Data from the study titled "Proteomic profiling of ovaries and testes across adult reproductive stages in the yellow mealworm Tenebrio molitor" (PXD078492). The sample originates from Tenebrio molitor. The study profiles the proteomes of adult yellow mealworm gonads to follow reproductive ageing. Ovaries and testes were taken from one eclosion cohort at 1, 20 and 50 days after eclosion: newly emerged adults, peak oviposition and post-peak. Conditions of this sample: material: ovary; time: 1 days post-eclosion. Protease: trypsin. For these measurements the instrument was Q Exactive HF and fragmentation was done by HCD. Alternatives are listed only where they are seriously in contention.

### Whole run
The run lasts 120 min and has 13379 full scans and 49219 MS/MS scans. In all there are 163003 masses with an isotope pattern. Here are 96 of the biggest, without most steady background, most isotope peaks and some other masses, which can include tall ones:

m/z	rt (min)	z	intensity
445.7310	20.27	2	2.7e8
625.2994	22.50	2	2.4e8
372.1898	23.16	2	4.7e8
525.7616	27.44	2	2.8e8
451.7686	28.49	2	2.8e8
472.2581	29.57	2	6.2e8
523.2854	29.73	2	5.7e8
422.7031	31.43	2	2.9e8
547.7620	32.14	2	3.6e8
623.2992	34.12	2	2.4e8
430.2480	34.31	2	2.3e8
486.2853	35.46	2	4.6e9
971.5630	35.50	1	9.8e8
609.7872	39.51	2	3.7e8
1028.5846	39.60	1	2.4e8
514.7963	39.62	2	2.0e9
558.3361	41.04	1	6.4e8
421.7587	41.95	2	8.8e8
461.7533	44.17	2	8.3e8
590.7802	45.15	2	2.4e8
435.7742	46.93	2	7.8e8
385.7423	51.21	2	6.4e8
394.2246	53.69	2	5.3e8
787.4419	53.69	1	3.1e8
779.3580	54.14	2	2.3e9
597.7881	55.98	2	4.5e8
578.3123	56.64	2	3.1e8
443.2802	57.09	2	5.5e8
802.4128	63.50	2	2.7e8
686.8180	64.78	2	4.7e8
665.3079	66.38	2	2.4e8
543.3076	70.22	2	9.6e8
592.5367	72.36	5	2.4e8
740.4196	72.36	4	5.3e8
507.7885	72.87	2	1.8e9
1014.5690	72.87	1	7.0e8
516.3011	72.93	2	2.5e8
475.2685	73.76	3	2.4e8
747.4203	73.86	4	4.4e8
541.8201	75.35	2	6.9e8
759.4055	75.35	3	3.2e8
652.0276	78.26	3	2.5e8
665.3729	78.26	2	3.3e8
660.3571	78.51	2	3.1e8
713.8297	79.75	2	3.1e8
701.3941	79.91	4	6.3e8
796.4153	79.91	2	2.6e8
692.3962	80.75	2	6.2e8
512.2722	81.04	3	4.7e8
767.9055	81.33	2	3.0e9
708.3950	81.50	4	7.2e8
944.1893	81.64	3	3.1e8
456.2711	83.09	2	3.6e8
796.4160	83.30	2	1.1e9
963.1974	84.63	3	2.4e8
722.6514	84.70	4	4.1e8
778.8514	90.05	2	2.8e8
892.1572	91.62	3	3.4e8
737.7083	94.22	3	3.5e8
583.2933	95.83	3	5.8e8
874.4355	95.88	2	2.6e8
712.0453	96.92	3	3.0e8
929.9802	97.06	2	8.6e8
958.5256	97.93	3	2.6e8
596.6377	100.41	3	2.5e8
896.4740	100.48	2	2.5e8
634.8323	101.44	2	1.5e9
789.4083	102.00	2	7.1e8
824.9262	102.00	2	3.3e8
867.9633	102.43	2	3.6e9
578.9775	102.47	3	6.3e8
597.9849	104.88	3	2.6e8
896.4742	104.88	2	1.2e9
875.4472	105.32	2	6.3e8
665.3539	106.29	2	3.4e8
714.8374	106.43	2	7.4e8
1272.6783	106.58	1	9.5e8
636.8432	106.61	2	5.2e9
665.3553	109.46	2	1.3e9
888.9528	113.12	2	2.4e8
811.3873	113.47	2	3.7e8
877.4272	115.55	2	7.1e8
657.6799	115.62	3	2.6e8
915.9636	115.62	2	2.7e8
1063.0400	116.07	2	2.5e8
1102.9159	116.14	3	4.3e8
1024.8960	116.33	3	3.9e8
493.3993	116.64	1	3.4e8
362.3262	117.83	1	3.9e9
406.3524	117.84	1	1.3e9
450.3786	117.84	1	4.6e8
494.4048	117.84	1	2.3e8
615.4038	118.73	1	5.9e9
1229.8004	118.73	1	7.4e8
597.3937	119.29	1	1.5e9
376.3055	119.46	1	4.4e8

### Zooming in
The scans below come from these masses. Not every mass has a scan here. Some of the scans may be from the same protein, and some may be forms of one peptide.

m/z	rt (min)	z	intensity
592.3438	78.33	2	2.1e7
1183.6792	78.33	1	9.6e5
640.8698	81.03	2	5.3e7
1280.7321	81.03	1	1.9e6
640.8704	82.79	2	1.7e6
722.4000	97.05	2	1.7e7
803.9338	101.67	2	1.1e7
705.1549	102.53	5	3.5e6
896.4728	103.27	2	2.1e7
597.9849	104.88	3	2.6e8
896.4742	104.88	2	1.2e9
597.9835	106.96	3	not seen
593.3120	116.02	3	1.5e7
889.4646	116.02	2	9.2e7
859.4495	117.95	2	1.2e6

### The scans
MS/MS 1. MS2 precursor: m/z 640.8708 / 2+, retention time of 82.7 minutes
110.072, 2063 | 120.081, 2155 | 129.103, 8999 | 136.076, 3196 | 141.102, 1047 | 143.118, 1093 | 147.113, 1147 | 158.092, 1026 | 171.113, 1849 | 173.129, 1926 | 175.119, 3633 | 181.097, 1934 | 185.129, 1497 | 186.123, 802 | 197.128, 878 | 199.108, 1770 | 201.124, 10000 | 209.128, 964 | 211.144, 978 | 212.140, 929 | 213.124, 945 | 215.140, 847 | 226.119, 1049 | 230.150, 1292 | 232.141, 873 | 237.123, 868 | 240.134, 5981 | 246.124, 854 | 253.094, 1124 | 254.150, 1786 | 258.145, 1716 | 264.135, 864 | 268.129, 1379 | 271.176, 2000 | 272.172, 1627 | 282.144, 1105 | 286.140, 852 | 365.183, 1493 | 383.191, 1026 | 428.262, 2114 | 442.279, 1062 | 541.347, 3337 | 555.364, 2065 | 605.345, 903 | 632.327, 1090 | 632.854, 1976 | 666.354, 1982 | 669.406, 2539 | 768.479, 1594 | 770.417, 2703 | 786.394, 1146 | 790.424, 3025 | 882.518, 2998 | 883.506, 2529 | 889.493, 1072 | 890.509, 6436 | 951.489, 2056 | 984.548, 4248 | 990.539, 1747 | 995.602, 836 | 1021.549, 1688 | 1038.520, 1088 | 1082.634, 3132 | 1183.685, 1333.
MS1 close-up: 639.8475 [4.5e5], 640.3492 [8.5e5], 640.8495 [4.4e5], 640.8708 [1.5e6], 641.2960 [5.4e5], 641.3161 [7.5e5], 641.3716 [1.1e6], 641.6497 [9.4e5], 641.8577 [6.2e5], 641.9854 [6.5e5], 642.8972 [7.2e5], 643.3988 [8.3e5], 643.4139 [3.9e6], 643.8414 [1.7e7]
Best match: PTSLNVNPLLGR
Confidence: near certain, 99%
Ions assigned:
- y1-NH3, 158.09
- a2, 171.11
- y1, 175.12
- b2-H2O, 181.10
- b2, 199.11
- y2, 232.14
- a3, 258.15
- b3-H2O, 268.13
- b3, 286.14
- y5, 555.36
- y6, 669.41
- y7, 768.48
- y8, 882.52
- y9, 995.60
- y10, 1082.63
- y11, 1183.69

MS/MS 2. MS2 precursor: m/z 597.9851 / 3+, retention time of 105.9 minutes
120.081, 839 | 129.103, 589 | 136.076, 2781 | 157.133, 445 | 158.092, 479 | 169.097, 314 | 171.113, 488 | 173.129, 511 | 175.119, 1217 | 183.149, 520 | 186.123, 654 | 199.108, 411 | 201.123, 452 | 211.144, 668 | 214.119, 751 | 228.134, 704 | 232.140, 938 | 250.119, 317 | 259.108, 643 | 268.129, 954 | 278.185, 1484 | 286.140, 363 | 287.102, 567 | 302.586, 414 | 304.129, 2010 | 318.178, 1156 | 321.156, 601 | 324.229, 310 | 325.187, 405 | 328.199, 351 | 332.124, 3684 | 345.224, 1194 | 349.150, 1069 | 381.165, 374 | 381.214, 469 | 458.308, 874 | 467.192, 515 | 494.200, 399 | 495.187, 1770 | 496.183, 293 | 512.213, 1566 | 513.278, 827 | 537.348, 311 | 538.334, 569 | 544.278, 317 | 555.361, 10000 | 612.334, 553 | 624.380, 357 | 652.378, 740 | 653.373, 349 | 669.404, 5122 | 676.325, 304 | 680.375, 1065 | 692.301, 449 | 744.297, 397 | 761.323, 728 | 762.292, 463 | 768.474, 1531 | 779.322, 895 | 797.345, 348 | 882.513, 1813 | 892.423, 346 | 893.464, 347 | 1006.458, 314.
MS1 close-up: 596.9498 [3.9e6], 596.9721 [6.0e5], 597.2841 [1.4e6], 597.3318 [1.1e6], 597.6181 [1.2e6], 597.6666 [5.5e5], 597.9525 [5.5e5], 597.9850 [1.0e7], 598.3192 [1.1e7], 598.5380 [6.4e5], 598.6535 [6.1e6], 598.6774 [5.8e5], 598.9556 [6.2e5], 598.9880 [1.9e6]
Relative to scan 1, the neutral mass is about 511.21 Da heavier. Recurring here: that scan's y1, y2, y5, y6, y7 and y8. Moved by the same mass: scan 1's b3 to 797.35 (b6 here).
Best match: [+57.0215]-QYYPTSLNVNPLLGR
Confidence: likely, 70%
Ions assigned:
- imm Y, 136.08
- a1, 158.09
- int(LG), 171.11
- int(SL-CO), 173.13
- y1, 175.12
- int(PL-CO), 183.15
- int(NV-CO), 186.12
- int(PT), 199.11
- int(SL), 201.12
- int(PL), 211.14
- int(NV), 214.12
- int(LN), 228.13
- y2, 232.14
- int(PTS-H2O), 268.13
- y5 2+, 278.19
- int(PTS), 286.14
- a2, 321.16
- int(PLL), 324.23
- int(NPL), 325.19
- y3-NH3, 328.20
- b2-NH3, 332.12
- y3, 345.22
- b2, 349.15
- y4, 458.31
- b3-H2O, 494.20
- b3-NH3, 495.19
- b3, 512.21
- y5-NH3, 538.33
- y5, 555.36
- int(PTSLNV), 612.33
- y6-NH3, 652.38
- y6, 669.40
- b5-H2O, 692.30
- y7, 768.47
- b6, 797.35
- y8, 882.51
- b7-H2O, 892.42
- b8-H2O, 1006.46

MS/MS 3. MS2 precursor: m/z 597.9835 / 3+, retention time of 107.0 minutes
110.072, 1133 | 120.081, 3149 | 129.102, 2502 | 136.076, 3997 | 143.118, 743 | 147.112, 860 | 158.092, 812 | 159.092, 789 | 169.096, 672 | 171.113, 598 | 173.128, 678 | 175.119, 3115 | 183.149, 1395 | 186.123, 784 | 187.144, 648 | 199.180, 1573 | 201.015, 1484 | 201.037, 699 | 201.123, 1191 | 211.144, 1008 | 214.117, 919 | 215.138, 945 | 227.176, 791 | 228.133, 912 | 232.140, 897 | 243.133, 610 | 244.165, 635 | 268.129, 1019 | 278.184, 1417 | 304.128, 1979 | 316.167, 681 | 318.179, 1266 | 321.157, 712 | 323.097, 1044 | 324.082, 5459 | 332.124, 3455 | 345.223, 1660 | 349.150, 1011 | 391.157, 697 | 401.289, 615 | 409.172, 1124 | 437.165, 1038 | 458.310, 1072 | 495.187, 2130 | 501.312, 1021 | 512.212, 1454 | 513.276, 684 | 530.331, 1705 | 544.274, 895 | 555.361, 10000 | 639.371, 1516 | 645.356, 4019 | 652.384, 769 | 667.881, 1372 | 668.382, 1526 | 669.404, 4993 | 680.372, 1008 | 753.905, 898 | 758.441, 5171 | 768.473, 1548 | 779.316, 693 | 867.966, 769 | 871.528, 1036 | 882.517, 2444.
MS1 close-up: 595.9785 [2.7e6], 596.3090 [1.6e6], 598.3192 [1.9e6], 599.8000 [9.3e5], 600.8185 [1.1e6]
Relative to scan 1, this peptide measures about 511.20 Da heavier. The peaks in common include that scan's y1, y2, y5, y6, y7 and y8.
Best match: [+57.0215]-QYYPTSLNVNPLLGR
Confidence: likely, 65%
Ions assigned:
- imm Y, 136.08
- int(LG-CO), 143.12
- a1, 158.09
- int(LG), 171.11
- int(SL-CO), 173.13
- y1, 175.12
- int(PL-CO), 183.15
- int(NV-CO), 186.12
- int(LL-CO), 199.18
- int(SL), 201.12
- int(PL), 211.14
- int(NV), 214.12
- int(LL), 227.18
- int(LN), 228.13
- y2, 232.14
- y5 2+, 278.18
- a2, 321.16
- b2-NH3, 332.12
- y3, 345.22
- b2, 349.15
- y4, 458.31
- b3-NH3, 495.19
- b3, 512.21
- y5, 555.36
- y6-NH3, 652.38
- y6, 669.40
- y7, 768.47
- y8, 882.52

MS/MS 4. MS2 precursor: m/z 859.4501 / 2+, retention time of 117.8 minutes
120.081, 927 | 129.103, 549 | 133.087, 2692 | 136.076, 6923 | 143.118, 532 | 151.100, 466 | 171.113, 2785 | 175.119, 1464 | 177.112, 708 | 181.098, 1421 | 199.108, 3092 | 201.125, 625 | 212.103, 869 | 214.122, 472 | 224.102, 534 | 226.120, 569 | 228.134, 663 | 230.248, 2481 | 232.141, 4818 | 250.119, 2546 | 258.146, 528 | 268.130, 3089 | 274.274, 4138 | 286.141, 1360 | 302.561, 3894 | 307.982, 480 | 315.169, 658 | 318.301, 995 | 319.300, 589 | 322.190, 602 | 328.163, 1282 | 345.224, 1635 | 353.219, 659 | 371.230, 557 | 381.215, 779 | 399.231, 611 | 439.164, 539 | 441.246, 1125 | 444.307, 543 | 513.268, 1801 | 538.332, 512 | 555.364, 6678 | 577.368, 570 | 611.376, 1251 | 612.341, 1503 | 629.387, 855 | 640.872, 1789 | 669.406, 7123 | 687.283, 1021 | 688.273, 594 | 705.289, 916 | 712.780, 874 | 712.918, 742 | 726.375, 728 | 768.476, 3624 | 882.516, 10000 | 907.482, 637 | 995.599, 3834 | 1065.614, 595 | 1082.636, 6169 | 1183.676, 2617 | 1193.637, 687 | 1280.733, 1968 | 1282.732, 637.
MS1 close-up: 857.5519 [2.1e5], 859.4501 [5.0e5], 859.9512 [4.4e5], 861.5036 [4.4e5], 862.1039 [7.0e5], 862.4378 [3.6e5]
Relative to scan 1, this peptide measures about 437.16 Da heavier. The peaks in common include scan 1's y2, y5, y6, y7, y8, y9, y10 and y11.
Best match: [-17.0265]-QYYPTSLNVNPLLGR
Confidence: near certain, 99%
Ions assigned:
- imm Y, 136.08
- int(LG-CO), 143.12
- int(LG), 171.11
- y1, 175.12
- int(PT-H2O), 181.10
- int(PT), 199.11
- int(SL), 201.13
- int(NP), 212.10
- int(LN), 228.13
- y2, 232.14
- int(PTS-H2O), 268.13
- int(PTS), 286.14
- int(SLN), 315.17
- int(NVN), 328.16
- y3, 345.22
- int(LNVN), 441.25
- int(PTSLN), 513.27
- y5-NH3, 538.33
- y5, 555.36
- y12 2+, 640.87
- y6, 669.41
- b6-H2O, 705.29
- y7, 768.48
- y8, 882.52
- y9, 995.60
- y10-NH3, 1065.61
- y10, 1082.64
- y11, 1183.68
- y12, 1280.73

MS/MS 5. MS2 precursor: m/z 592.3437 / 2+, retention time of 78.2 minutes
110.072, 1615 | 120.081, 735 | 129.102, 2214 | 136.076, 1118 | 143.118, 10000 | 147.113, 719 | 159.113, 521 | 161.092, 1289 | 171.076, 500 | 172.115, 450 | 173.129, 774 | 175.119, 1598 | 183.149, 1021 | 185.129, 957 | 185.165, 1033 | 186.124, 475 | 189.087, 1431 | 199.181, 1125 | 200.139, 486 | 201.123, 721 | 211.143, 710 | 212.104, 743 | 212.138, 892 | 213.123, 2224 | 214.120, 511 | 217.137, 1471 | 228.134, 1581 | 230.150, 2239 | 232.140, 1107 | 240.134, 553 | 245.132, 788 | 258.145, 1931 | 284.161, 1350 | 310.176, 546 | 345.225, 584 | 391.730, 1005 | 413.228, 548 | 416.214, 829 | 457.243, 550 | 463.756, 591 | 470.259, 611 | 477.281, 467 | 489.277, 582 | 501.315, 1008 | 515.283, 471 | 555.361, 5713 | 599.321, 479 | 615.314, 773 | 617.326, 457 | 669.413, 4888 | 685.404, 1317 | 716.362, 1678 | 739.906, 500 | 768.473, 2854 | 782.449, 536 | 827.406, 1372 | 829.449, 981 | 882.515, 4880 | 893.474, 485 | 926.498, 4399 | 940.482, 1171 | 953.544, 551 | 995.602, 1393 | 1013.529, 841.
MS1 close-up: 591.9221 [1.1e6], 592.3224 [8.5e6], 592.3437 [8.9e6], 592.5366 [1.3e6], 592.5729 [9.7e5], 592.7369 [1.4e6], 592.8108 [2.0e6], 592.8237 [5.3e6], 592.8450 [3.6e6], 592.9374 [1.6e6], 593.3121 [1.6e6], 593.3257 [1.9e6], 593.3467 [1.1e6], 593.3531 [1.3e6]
Relative to scan 1, this peptide measures about 97.05 Da lighter. Recurring here: scan 1's y1, y2, y5, y7, y8 and y9. Shifted by that mass: scan 1's b3 to 189.09 (b2 here).
Best match: TSLNVNPLLGR
Confidence: near certain, 99%
Ions assigned:
- a2, 161.09
- b2-H2O, 171.08
- y1, 175.12
- b2, 189.09
- y2, 232.14
- b3-H2O, 284.16
- y3, 345.23
- b4, 416.21
- b5, 515.28
- y5, 555.36
- y7, 768.47
- y8, 882.52
- y9, 995.60

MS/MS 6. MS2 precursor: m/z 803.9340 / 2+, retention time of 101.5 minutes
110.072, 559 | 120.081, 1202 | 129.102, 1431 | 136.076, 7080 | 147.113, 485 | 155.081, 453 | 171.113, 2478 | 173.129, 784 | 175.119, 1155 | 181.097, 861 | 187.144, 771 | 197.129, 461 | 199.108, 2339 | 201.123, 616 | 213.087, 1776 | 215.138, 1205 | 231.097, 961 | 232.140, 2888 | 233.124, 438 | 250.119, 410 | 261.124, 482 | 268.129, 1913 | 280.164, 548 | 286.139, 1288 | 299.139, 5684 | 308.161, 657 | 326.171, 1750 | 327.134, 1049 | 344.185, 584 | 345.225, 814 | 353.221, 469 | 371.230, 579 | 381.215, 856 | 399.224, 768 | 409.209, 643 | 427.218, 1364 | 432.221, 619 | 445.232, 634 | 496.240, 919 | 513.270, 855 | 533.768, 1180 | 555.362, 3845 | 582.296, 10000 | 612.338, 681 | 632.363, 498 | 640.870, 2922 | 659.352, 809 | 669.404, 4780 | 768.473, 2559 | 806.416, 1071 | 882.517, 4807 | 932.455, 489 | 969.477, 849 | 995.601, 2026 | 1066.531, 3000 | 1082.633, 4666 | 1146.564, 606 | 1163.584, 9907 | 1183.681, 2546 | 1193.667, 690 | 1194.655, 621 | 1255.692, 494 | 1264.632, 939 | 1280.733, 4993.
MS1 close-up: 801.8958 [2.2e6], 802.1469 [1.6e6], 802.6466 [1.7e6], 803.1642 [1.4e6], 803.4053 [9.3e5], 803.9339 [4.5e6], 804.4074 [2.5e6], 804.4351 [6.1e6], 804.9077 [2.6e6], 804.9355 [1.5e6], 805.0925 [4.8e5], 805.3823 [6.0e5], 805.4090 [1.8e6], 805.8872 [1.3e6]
Relative to scan 1, this peptide measures about 326.13 Da heavier. Recurring here: that scan's y2, y5, y6, y7, y8, y9, y10 and y11.
Best match: YYPTSLNVNPLLGR
Confidence: near certain, 99%
Ions assigned:
- imm Y, 136.08
- int(LG), 171.11
- int(SL-CO), 173.13
- y1, 175.12
- int(PT-H2O), 181.10
- int(PT), 199.11
- int(SL), 201.12
- y2, 232.14
- int(YP), 261.12
- int(PTS-H2O), 268.13
- int(PTS), 286.14
- a2, 299.14
- b2, 327.13
- y3, 345.23
- int(PTSL), 399.22
- int(PTSLN), 513.27
- y5, 555.36
- int(PTSLNV), 612.34
- y12 2+, 640.87
- y6, 669.40
- y7, 768.47
- y8, 882.52
- y9, 995.60
- y10, 1082.63
- y11, 1183.68
- y12, 1280.73

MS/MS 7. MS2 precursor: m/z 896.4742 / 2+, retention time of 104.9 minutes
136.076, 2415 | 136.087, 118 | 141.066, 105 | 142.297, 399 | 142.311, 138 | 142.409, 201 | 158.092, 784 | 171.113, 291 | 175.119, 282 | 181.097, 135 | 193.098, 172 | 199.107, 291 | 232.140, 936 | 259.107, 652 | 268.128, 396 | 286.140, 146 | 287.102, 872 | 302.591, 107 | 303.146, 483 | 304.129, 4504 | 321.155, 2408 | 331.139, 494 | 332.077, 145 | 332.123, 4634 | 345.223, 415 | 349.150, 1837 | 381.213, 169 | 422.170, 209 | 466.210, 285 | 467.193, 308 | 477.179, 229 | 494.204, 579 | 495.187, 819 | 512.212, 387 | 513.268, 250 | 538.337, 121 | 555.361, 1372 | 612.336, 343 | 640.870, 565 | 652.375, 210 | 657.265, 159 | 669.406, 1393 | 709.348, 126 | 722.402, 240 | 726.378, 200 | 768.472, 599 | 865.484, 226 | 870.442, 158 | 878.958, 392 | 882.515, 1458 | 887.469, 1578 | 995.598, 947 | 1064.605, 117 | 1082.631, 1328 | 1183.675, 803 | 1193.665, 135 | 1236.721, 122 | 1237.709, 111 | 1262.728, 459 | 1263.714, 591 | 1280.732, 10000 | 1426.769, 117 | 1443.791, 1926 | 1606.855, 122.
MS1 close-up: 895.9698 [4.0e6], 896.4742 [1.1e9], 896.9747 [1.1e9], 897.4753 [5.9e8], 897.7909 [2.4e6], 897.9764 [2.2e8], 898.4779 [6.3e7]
Against scan 4, the neutral mass is about 74.05 Da heavier. Recurring here: scan 4's y6, y7, y8, y9, y10, y11, y12 and y12 2+.
Best match: [+57.0215]-QYYPTSLNVNPLLGR
Confidence: toss-up, 55%
Ions assigned:
- imm Y, 136.08
- a1, 158.09
- int(LG), 171.11
- y1, 175.12
- int(PT-H2O), 181.10
- int(PT), 199.11
- y2, 232.14
- int(PTS-H2O), 268.13
- int(PTS), 286.14
- a2, 321.16
- b2-H2O, 331.14
- b2-NH3, 332.12
- y3, 345.22
- b2, 349.15
- b3-H2O, 494.20
- b3-NH3, 495.19
- b3, 512.21
- int(PTSLN), 513.27
- y5-NH3, 538.34
- y5, 555.36
- int(PTSLNV), 612.34
- y12 2+, 640.87
- y6-NH3, 652.38
- y6, 669.41
- y13 2+, 722.40
- y7, 768.47
- y8-NH3, 865.48
- y8, 882.52
- parent-H2O 2+, 887.47
- y9, 995.60
- y10, 1082.63
- y11, 1183.68
- y12-H2O, 1262.73
- y12-NH3, 1263.71
- y12, 1280.73
- y13-NH3, 1426.77
- y13, 1443.79
- y14, 1606.86

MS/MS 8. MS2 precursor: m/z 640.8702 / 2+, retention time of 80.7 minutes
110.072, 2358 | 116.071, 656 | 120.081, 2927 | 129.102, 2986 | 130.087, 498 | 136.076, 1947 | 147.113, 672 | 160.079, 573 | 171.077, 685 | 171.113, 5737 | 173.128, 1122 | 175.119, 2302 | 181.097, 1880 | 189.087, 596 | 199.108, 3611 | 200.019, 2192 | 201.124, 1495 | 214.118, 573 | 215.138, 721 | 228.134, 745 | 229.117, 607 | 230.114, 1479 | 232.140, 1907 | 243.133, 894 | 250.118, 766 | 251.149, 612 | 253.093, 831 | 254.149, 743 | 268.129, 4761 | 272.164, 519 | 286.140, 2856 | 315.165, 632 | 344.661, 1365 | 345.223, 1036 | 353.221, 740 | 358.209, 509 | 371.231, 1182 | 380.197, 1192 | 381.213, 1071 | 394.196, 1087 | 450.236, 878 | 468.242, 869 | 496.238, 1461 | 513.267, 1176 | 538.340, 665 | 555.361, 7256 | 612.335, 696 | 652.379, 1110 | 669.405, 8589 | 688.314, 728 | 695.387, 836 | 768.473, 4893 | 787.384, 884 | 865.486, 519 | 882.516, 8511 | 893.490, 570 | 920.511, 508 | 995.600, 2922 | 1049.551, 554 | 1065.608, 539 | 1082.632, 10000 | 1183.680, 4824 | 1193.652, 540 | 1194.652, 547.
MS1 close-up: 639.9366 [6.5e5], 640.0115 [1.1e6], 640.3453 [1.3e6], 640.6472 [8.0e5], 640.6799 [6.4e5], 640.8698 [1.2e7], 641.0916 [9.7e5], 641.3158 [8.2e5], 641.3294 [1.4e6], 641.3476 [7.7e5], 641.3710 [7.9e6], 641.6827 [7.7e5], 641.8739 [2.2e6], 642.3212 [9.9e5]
The same precursor as scan 1, but 2 min earlier. Recurring here: scan 1's y2, y5, y6, y7, y8, y9, y10 and y11.
Best match: PTSLNVNPLLGR
Confidence: near certain, 99%
Ions assigned:
- int(TS-H2O), 171.08
- a2, 171.11
- int(SL-CO), 173.13
- y1, 175.12
- b2-H2O, 181.10
- int(TS), 189.09
- b2, 199.11
- int(SL), 201.12
- int(NV), 214.12
- int(LN), 228.13
- y2, 232.14
- b3-H2O, 268.13
- b3, 286.14
- int(SLN), 315.17
- y3, 345.22
- b4-H2O, 381.21
- b5-NH3, 496.24
- b5, 513.27
- y5-NH3, 538.34
- y5, 555.36
- b6, 612.34
- y6-NH3, 652.38
- y6, 669.41
- y7, 768.47
- y8-NH3, 865.49
- y8, 882.52
- y9, 995.60
- y10-NH3, 1065.61
- y10, 1082.63
- y11, 1183.68

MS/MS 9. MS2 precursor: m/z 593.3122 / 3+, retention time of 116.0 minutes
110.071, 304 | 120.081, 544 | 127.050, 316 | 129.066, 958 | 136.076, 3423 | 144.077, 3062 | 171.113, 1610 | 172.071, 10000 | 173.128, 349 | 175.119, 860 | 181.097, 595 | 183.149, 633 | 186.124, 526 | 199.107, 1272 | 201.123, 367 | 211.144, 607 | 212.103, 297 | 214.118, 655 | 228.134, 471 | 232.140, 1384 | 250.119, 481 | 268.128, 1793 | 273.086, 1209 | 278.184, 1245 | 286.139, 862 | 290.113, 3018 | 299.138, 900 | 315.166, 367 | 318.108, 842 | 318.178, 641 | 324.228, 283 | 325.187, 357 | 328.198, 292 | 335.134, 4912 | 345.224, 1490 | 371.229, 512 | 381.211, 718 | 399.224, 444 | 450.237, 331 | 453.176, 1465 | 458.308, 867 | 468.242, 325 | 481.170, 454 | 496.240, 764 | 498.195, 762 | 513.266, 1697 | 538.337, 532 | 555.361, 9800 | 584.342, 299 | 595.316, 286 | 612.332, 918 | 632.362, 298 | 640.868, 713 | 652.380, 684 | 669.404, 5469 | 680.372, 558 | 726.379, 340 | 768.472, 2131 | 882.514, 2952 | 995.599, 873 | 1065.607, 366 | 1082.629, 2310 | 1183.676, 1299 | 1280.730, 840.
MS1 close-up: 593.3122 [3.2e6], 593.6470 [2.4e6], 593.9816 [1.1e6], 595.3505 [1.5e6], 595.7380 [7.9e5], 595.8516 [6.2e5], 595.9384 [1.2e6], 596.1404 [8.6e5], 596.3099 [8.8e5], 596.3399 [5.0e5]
Compared with scan 4, the neutral mass is about 60.03 Da heavier. Shared peaks include that scan's y6, y7, y8, y9, y10, y11, y12 and y12 2+.
Best match: [+43.0058]-QYYPTSLNVNPLLGR
Confidence: very likely, 85%
Ions assigned:
- imm Y, 136.08
- a1, 144.08
- int(LG), 171.11
- b1, 172.07
- int(SL-CO), 173.13
- y1, 175.12
- int(PT-H2O), 181.10
- int(PL-CO), 183.15
- int(NV-CO), 186.12
- int(PT), 199.11
- int(SL), 201.12
- int(PL), 211.14
- int(NP), 212.10
- int(NV), 214.12
- int(LN), 228.13
- y2, 232.14
- int(PTS-H2O), 268.13
- y5 2+, 278.18
- int(PTS), 286.14
- int(SLN), 315.17
- b2-NH3, 318.11
- int(PLL), 324.23
- int(NPL), 325.19
- y3-NH3, 328.20
- b2, 335.13
- y3, 345.22
- int(PTSL), 399.22
- y4, 458.31
- b3-NH3, 481.17
- b3, 498.20
- int(PTSLN), 513.27
- y5-NH3, 538.34
- y5, 555.36
- int(PTSLNV), 612.33
- y12-NH3 2+, 632.36
- y12 2+, 640.87
- y6-NH3, 652.38
- y6, 669.40
- y7, 768.47
- y8, 882.51
- y9, 995.60
- y10-NH3, 1065.61
- y10, 1082.63
- y11, 1183.68
- y12, 1280.73

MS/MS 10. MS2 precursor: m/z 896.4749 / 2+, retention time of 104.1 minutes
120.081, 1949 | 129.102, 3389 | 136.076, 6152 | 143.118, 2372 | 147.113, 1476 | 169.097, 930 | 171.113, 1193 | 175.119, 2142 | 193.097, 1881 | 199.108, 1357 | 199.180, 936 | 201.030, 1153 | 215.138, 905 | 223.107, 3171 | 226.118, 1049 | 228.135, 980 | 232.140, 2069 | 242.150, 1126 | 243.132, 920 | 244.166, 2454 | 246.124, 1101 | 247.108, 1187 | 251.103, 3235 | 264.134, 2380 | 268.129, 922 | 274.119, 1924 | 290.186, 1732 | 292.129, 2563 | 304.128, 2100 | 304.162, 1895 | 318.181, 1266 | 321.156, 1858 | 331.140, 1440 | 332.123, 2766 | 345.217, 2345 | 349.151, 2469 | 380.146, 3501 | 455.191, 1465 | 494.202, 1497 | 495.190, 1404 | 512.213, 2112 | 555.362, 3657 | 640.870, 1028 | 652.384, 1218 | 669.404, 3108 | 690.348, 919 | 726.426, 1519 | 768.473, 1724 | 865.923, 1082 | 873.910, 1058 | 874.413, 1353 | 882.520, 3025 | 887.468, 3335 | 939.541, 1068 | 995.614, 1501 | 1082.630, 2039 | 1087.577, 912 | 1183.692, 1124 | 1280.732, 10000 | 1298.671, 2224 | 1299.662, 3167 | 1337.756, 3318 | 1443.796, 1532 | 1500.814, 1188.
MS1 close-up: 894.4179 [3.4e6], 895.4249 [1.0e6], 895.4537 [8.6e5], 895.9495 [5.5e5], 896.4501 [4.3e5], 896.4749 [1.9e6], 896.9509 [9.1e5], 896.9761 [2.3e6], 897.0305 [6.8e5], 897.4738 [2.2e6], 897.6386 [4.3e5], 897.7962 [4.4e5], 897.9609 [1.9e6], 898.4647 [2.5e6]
Best match: no reliable match

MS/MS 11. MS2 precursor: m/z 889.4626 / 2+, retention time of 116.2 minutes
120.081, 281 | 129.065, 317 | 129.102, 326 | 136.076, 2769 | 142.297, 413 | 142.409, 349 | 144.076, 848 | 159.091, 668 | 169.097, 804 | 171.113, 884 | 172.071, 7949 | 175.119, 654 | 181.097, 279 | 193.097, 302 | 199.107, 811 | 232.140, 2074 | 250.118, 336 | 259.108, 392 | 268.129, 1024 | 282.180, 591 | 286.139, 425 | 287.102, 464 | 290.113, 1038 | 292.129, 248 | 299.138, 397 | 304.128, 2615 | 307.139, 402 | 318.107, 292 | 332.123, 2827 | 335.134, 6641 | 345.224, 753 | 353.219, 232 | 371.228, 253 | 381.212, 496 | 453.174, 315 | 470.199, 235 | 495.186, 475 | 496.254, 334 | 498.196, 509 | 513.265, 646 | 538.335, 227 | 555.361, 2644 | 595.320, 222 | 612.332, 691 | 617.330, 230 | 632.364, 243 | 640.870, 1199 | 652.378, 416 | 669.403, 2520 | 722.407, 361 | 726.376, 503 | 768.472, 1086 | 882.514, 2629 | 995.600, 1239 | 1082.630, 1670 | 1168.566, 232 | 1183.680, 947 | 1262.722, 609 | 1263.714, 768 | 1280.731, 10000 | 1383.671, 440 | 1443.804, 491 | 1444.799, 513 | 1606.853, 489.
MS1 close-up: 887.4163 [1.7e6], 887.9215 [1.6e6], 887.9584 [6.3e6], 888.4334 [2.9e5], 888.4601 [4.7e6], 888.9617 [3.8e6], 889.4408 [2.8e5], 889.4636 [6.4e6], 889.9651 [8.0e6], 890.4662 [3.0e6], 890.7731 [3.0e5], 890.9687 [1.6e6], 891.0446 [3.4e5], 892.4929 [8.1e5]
Same neutral mass as scan 9, in a different charge state and at about the same time. Shared peaks include that scan's y6, y7, y8, y9, y10, y11, y12 and y12 2+.
Best match: [+43.0058]-QYYPTSLNVNPLLGR
Confidence: very likely, 90%
Ions assigned:
- imm Y, 136.08
- a1, 144.08
- int(LG), 171.11
- b1, 172.07
- y1, 175.12
- int(PT-H2O), 181.10
- int(PT), 199.11
- y2, 232.14
- int(PTS-H2O), 268.13
- int(PTS), 286.14
- a2, 307.14
- b2-NH3, 318.11
- b2, 335.13
- y3, 345.22
- a3, 470.20
- b3, 498.20
- int(PTSLN), 513.27
- y5-NH3, 538.34
- y5, 555.36
- int(PTSLNV), 612.33
- y12 2+, 640.87
- y6-NH3, 652.38
- y6, 669.40
- y13 2+, 722.41
- y7, 768.47
- y8, 882.51
- y9, 995.60
- y10, 1082.63
- y11, 1183.68
- y12-H2O, 1262.72
- y12-NH3, 1263.71
- y12, 1280.73
- y13, 1443.80
- y13 isotope, 1444.80
- y14, 1606.85

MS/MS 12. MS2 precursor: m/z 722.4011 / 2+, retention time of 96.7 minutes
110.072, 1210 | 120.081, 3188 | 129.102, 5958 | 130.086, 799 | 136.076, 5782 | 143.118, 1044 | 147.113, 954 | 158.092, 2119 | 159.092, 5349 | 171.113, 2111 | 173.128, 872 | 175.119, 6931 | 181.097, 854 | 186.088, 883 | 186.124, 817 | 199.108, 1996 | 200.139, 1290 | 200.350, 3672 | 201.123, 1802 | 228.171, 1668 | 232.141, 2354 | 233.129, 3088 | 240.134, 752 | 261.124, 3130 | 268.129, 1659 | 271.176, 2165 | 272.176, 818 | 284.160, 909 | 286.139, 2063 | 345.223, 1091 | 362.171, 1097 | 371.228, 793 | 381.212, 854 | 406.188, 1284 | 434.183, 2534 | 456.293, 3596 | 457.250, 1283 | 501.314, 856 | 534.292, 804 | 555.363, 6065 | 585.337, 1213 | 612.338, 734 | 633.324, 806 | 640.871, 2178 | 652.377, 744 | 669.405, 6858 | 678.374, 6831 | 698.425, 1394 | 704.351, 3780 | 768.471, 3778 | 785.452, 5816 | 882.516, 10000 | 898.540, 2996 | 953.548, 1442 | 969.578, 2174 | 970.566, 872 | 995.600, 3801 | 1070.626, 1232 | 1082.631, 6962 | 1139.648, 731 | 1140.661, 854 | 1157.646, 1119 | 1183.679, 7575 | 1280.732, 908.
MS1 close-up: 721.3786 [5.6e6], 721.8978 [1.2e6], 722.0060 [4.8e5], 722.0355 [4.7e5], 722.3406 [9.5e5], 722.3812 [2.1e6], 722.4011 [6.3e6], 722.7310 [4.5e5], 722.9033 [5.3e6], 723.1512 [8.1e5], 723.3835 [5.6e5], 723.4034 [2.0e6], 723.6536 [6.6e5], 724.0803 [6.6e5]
Compared with scan 1, the neutral mass is about 163.06 Da heavier. Recurring here: scan 1's y2, y5, y6, y7, y8, y9, y10 and y11. Shifted by that mass: that scan's b2 to 362.17 (b3 here).
Best match: YPTSLNVNPLLGR
Confidence: near certain, 99%
Ions assigned:
- imm Y, 136.08
- int(LG-CO), 143.12
- y1-NH3, 158.09
- int(LG), 171.11
- int(SL-CO), 173.13
- y1, 175.12
- int(PT-H2O), 181.10
- int(PT), 199.11
- int(SL), 201.12
- y2, 232.14
- a2, 233.13
- b2, 261.12
- int(PTS-H2O), 268.13
- int(PTS), 286.14
- y3, 345.22
- b3, 362.17
- y5, 555.36
- int(PTSLNV), 612.34
- y12 2+, 640.87
- y6-NH3, 652.38
- y6, 669.41
- y7, 768.47
- y8, 882.52
- y9, 995.60
- y10, 1082.63
- y11, 1183.68
- y12, 1280.73

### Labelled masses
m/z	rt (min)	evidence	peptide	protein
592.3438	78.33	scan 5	TSLNVNPLLGR	enp-2
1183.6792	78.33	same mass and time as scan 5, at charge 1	TSLNVNPLLGR	enp-2
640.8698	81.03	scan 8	PTSLNVNPLLGR	enp-2
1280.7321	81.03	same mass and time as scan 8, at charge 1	PTSLNVNPLLGR	enp-2
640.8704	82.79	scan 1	PTSLNVNPLLGR	enp-2
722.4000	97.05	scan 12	YPTSLNVNPLLGR	enp-2
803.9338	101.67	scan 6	YYPTSLNVNPLLGR	enp-2
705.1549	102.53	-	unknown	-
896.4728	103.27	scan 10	unknown	-
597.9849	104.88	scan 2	[+57.0215]-QYYPTSLNVNPLLGR (uncertain)	enp-2, if the peptide is right
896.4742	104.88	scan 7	[+57.0215]-QYYPTSLNVNPLLGR (uncertain)	enp-2, if the peptide is right
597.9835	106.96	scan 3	[+57.0215]-QYYPTSLNVNPLLGR (uncertain)	enp-2, if the peptide is right
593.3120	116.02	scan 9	[+43.0058]-QYYPTSLNVNPLLGR	enp-2
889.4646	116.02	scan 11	[+43.0058]-QYYPTSLNVNPLLGR	enp-2
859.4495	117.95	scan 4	[-17.0265]-QYYPTSLNVNPLLGR	enp-2

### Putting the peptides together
- Scans 1, 4, 5, 6, 8, 9, 11 and 12: 5 peptides of 56 kDa early-staged encapsulation-inducing protein (enp-2, Q9Y1W6). These scans cover residues 299-313 of its 579 residues. Scans 2, 3 and 7 may belong here too.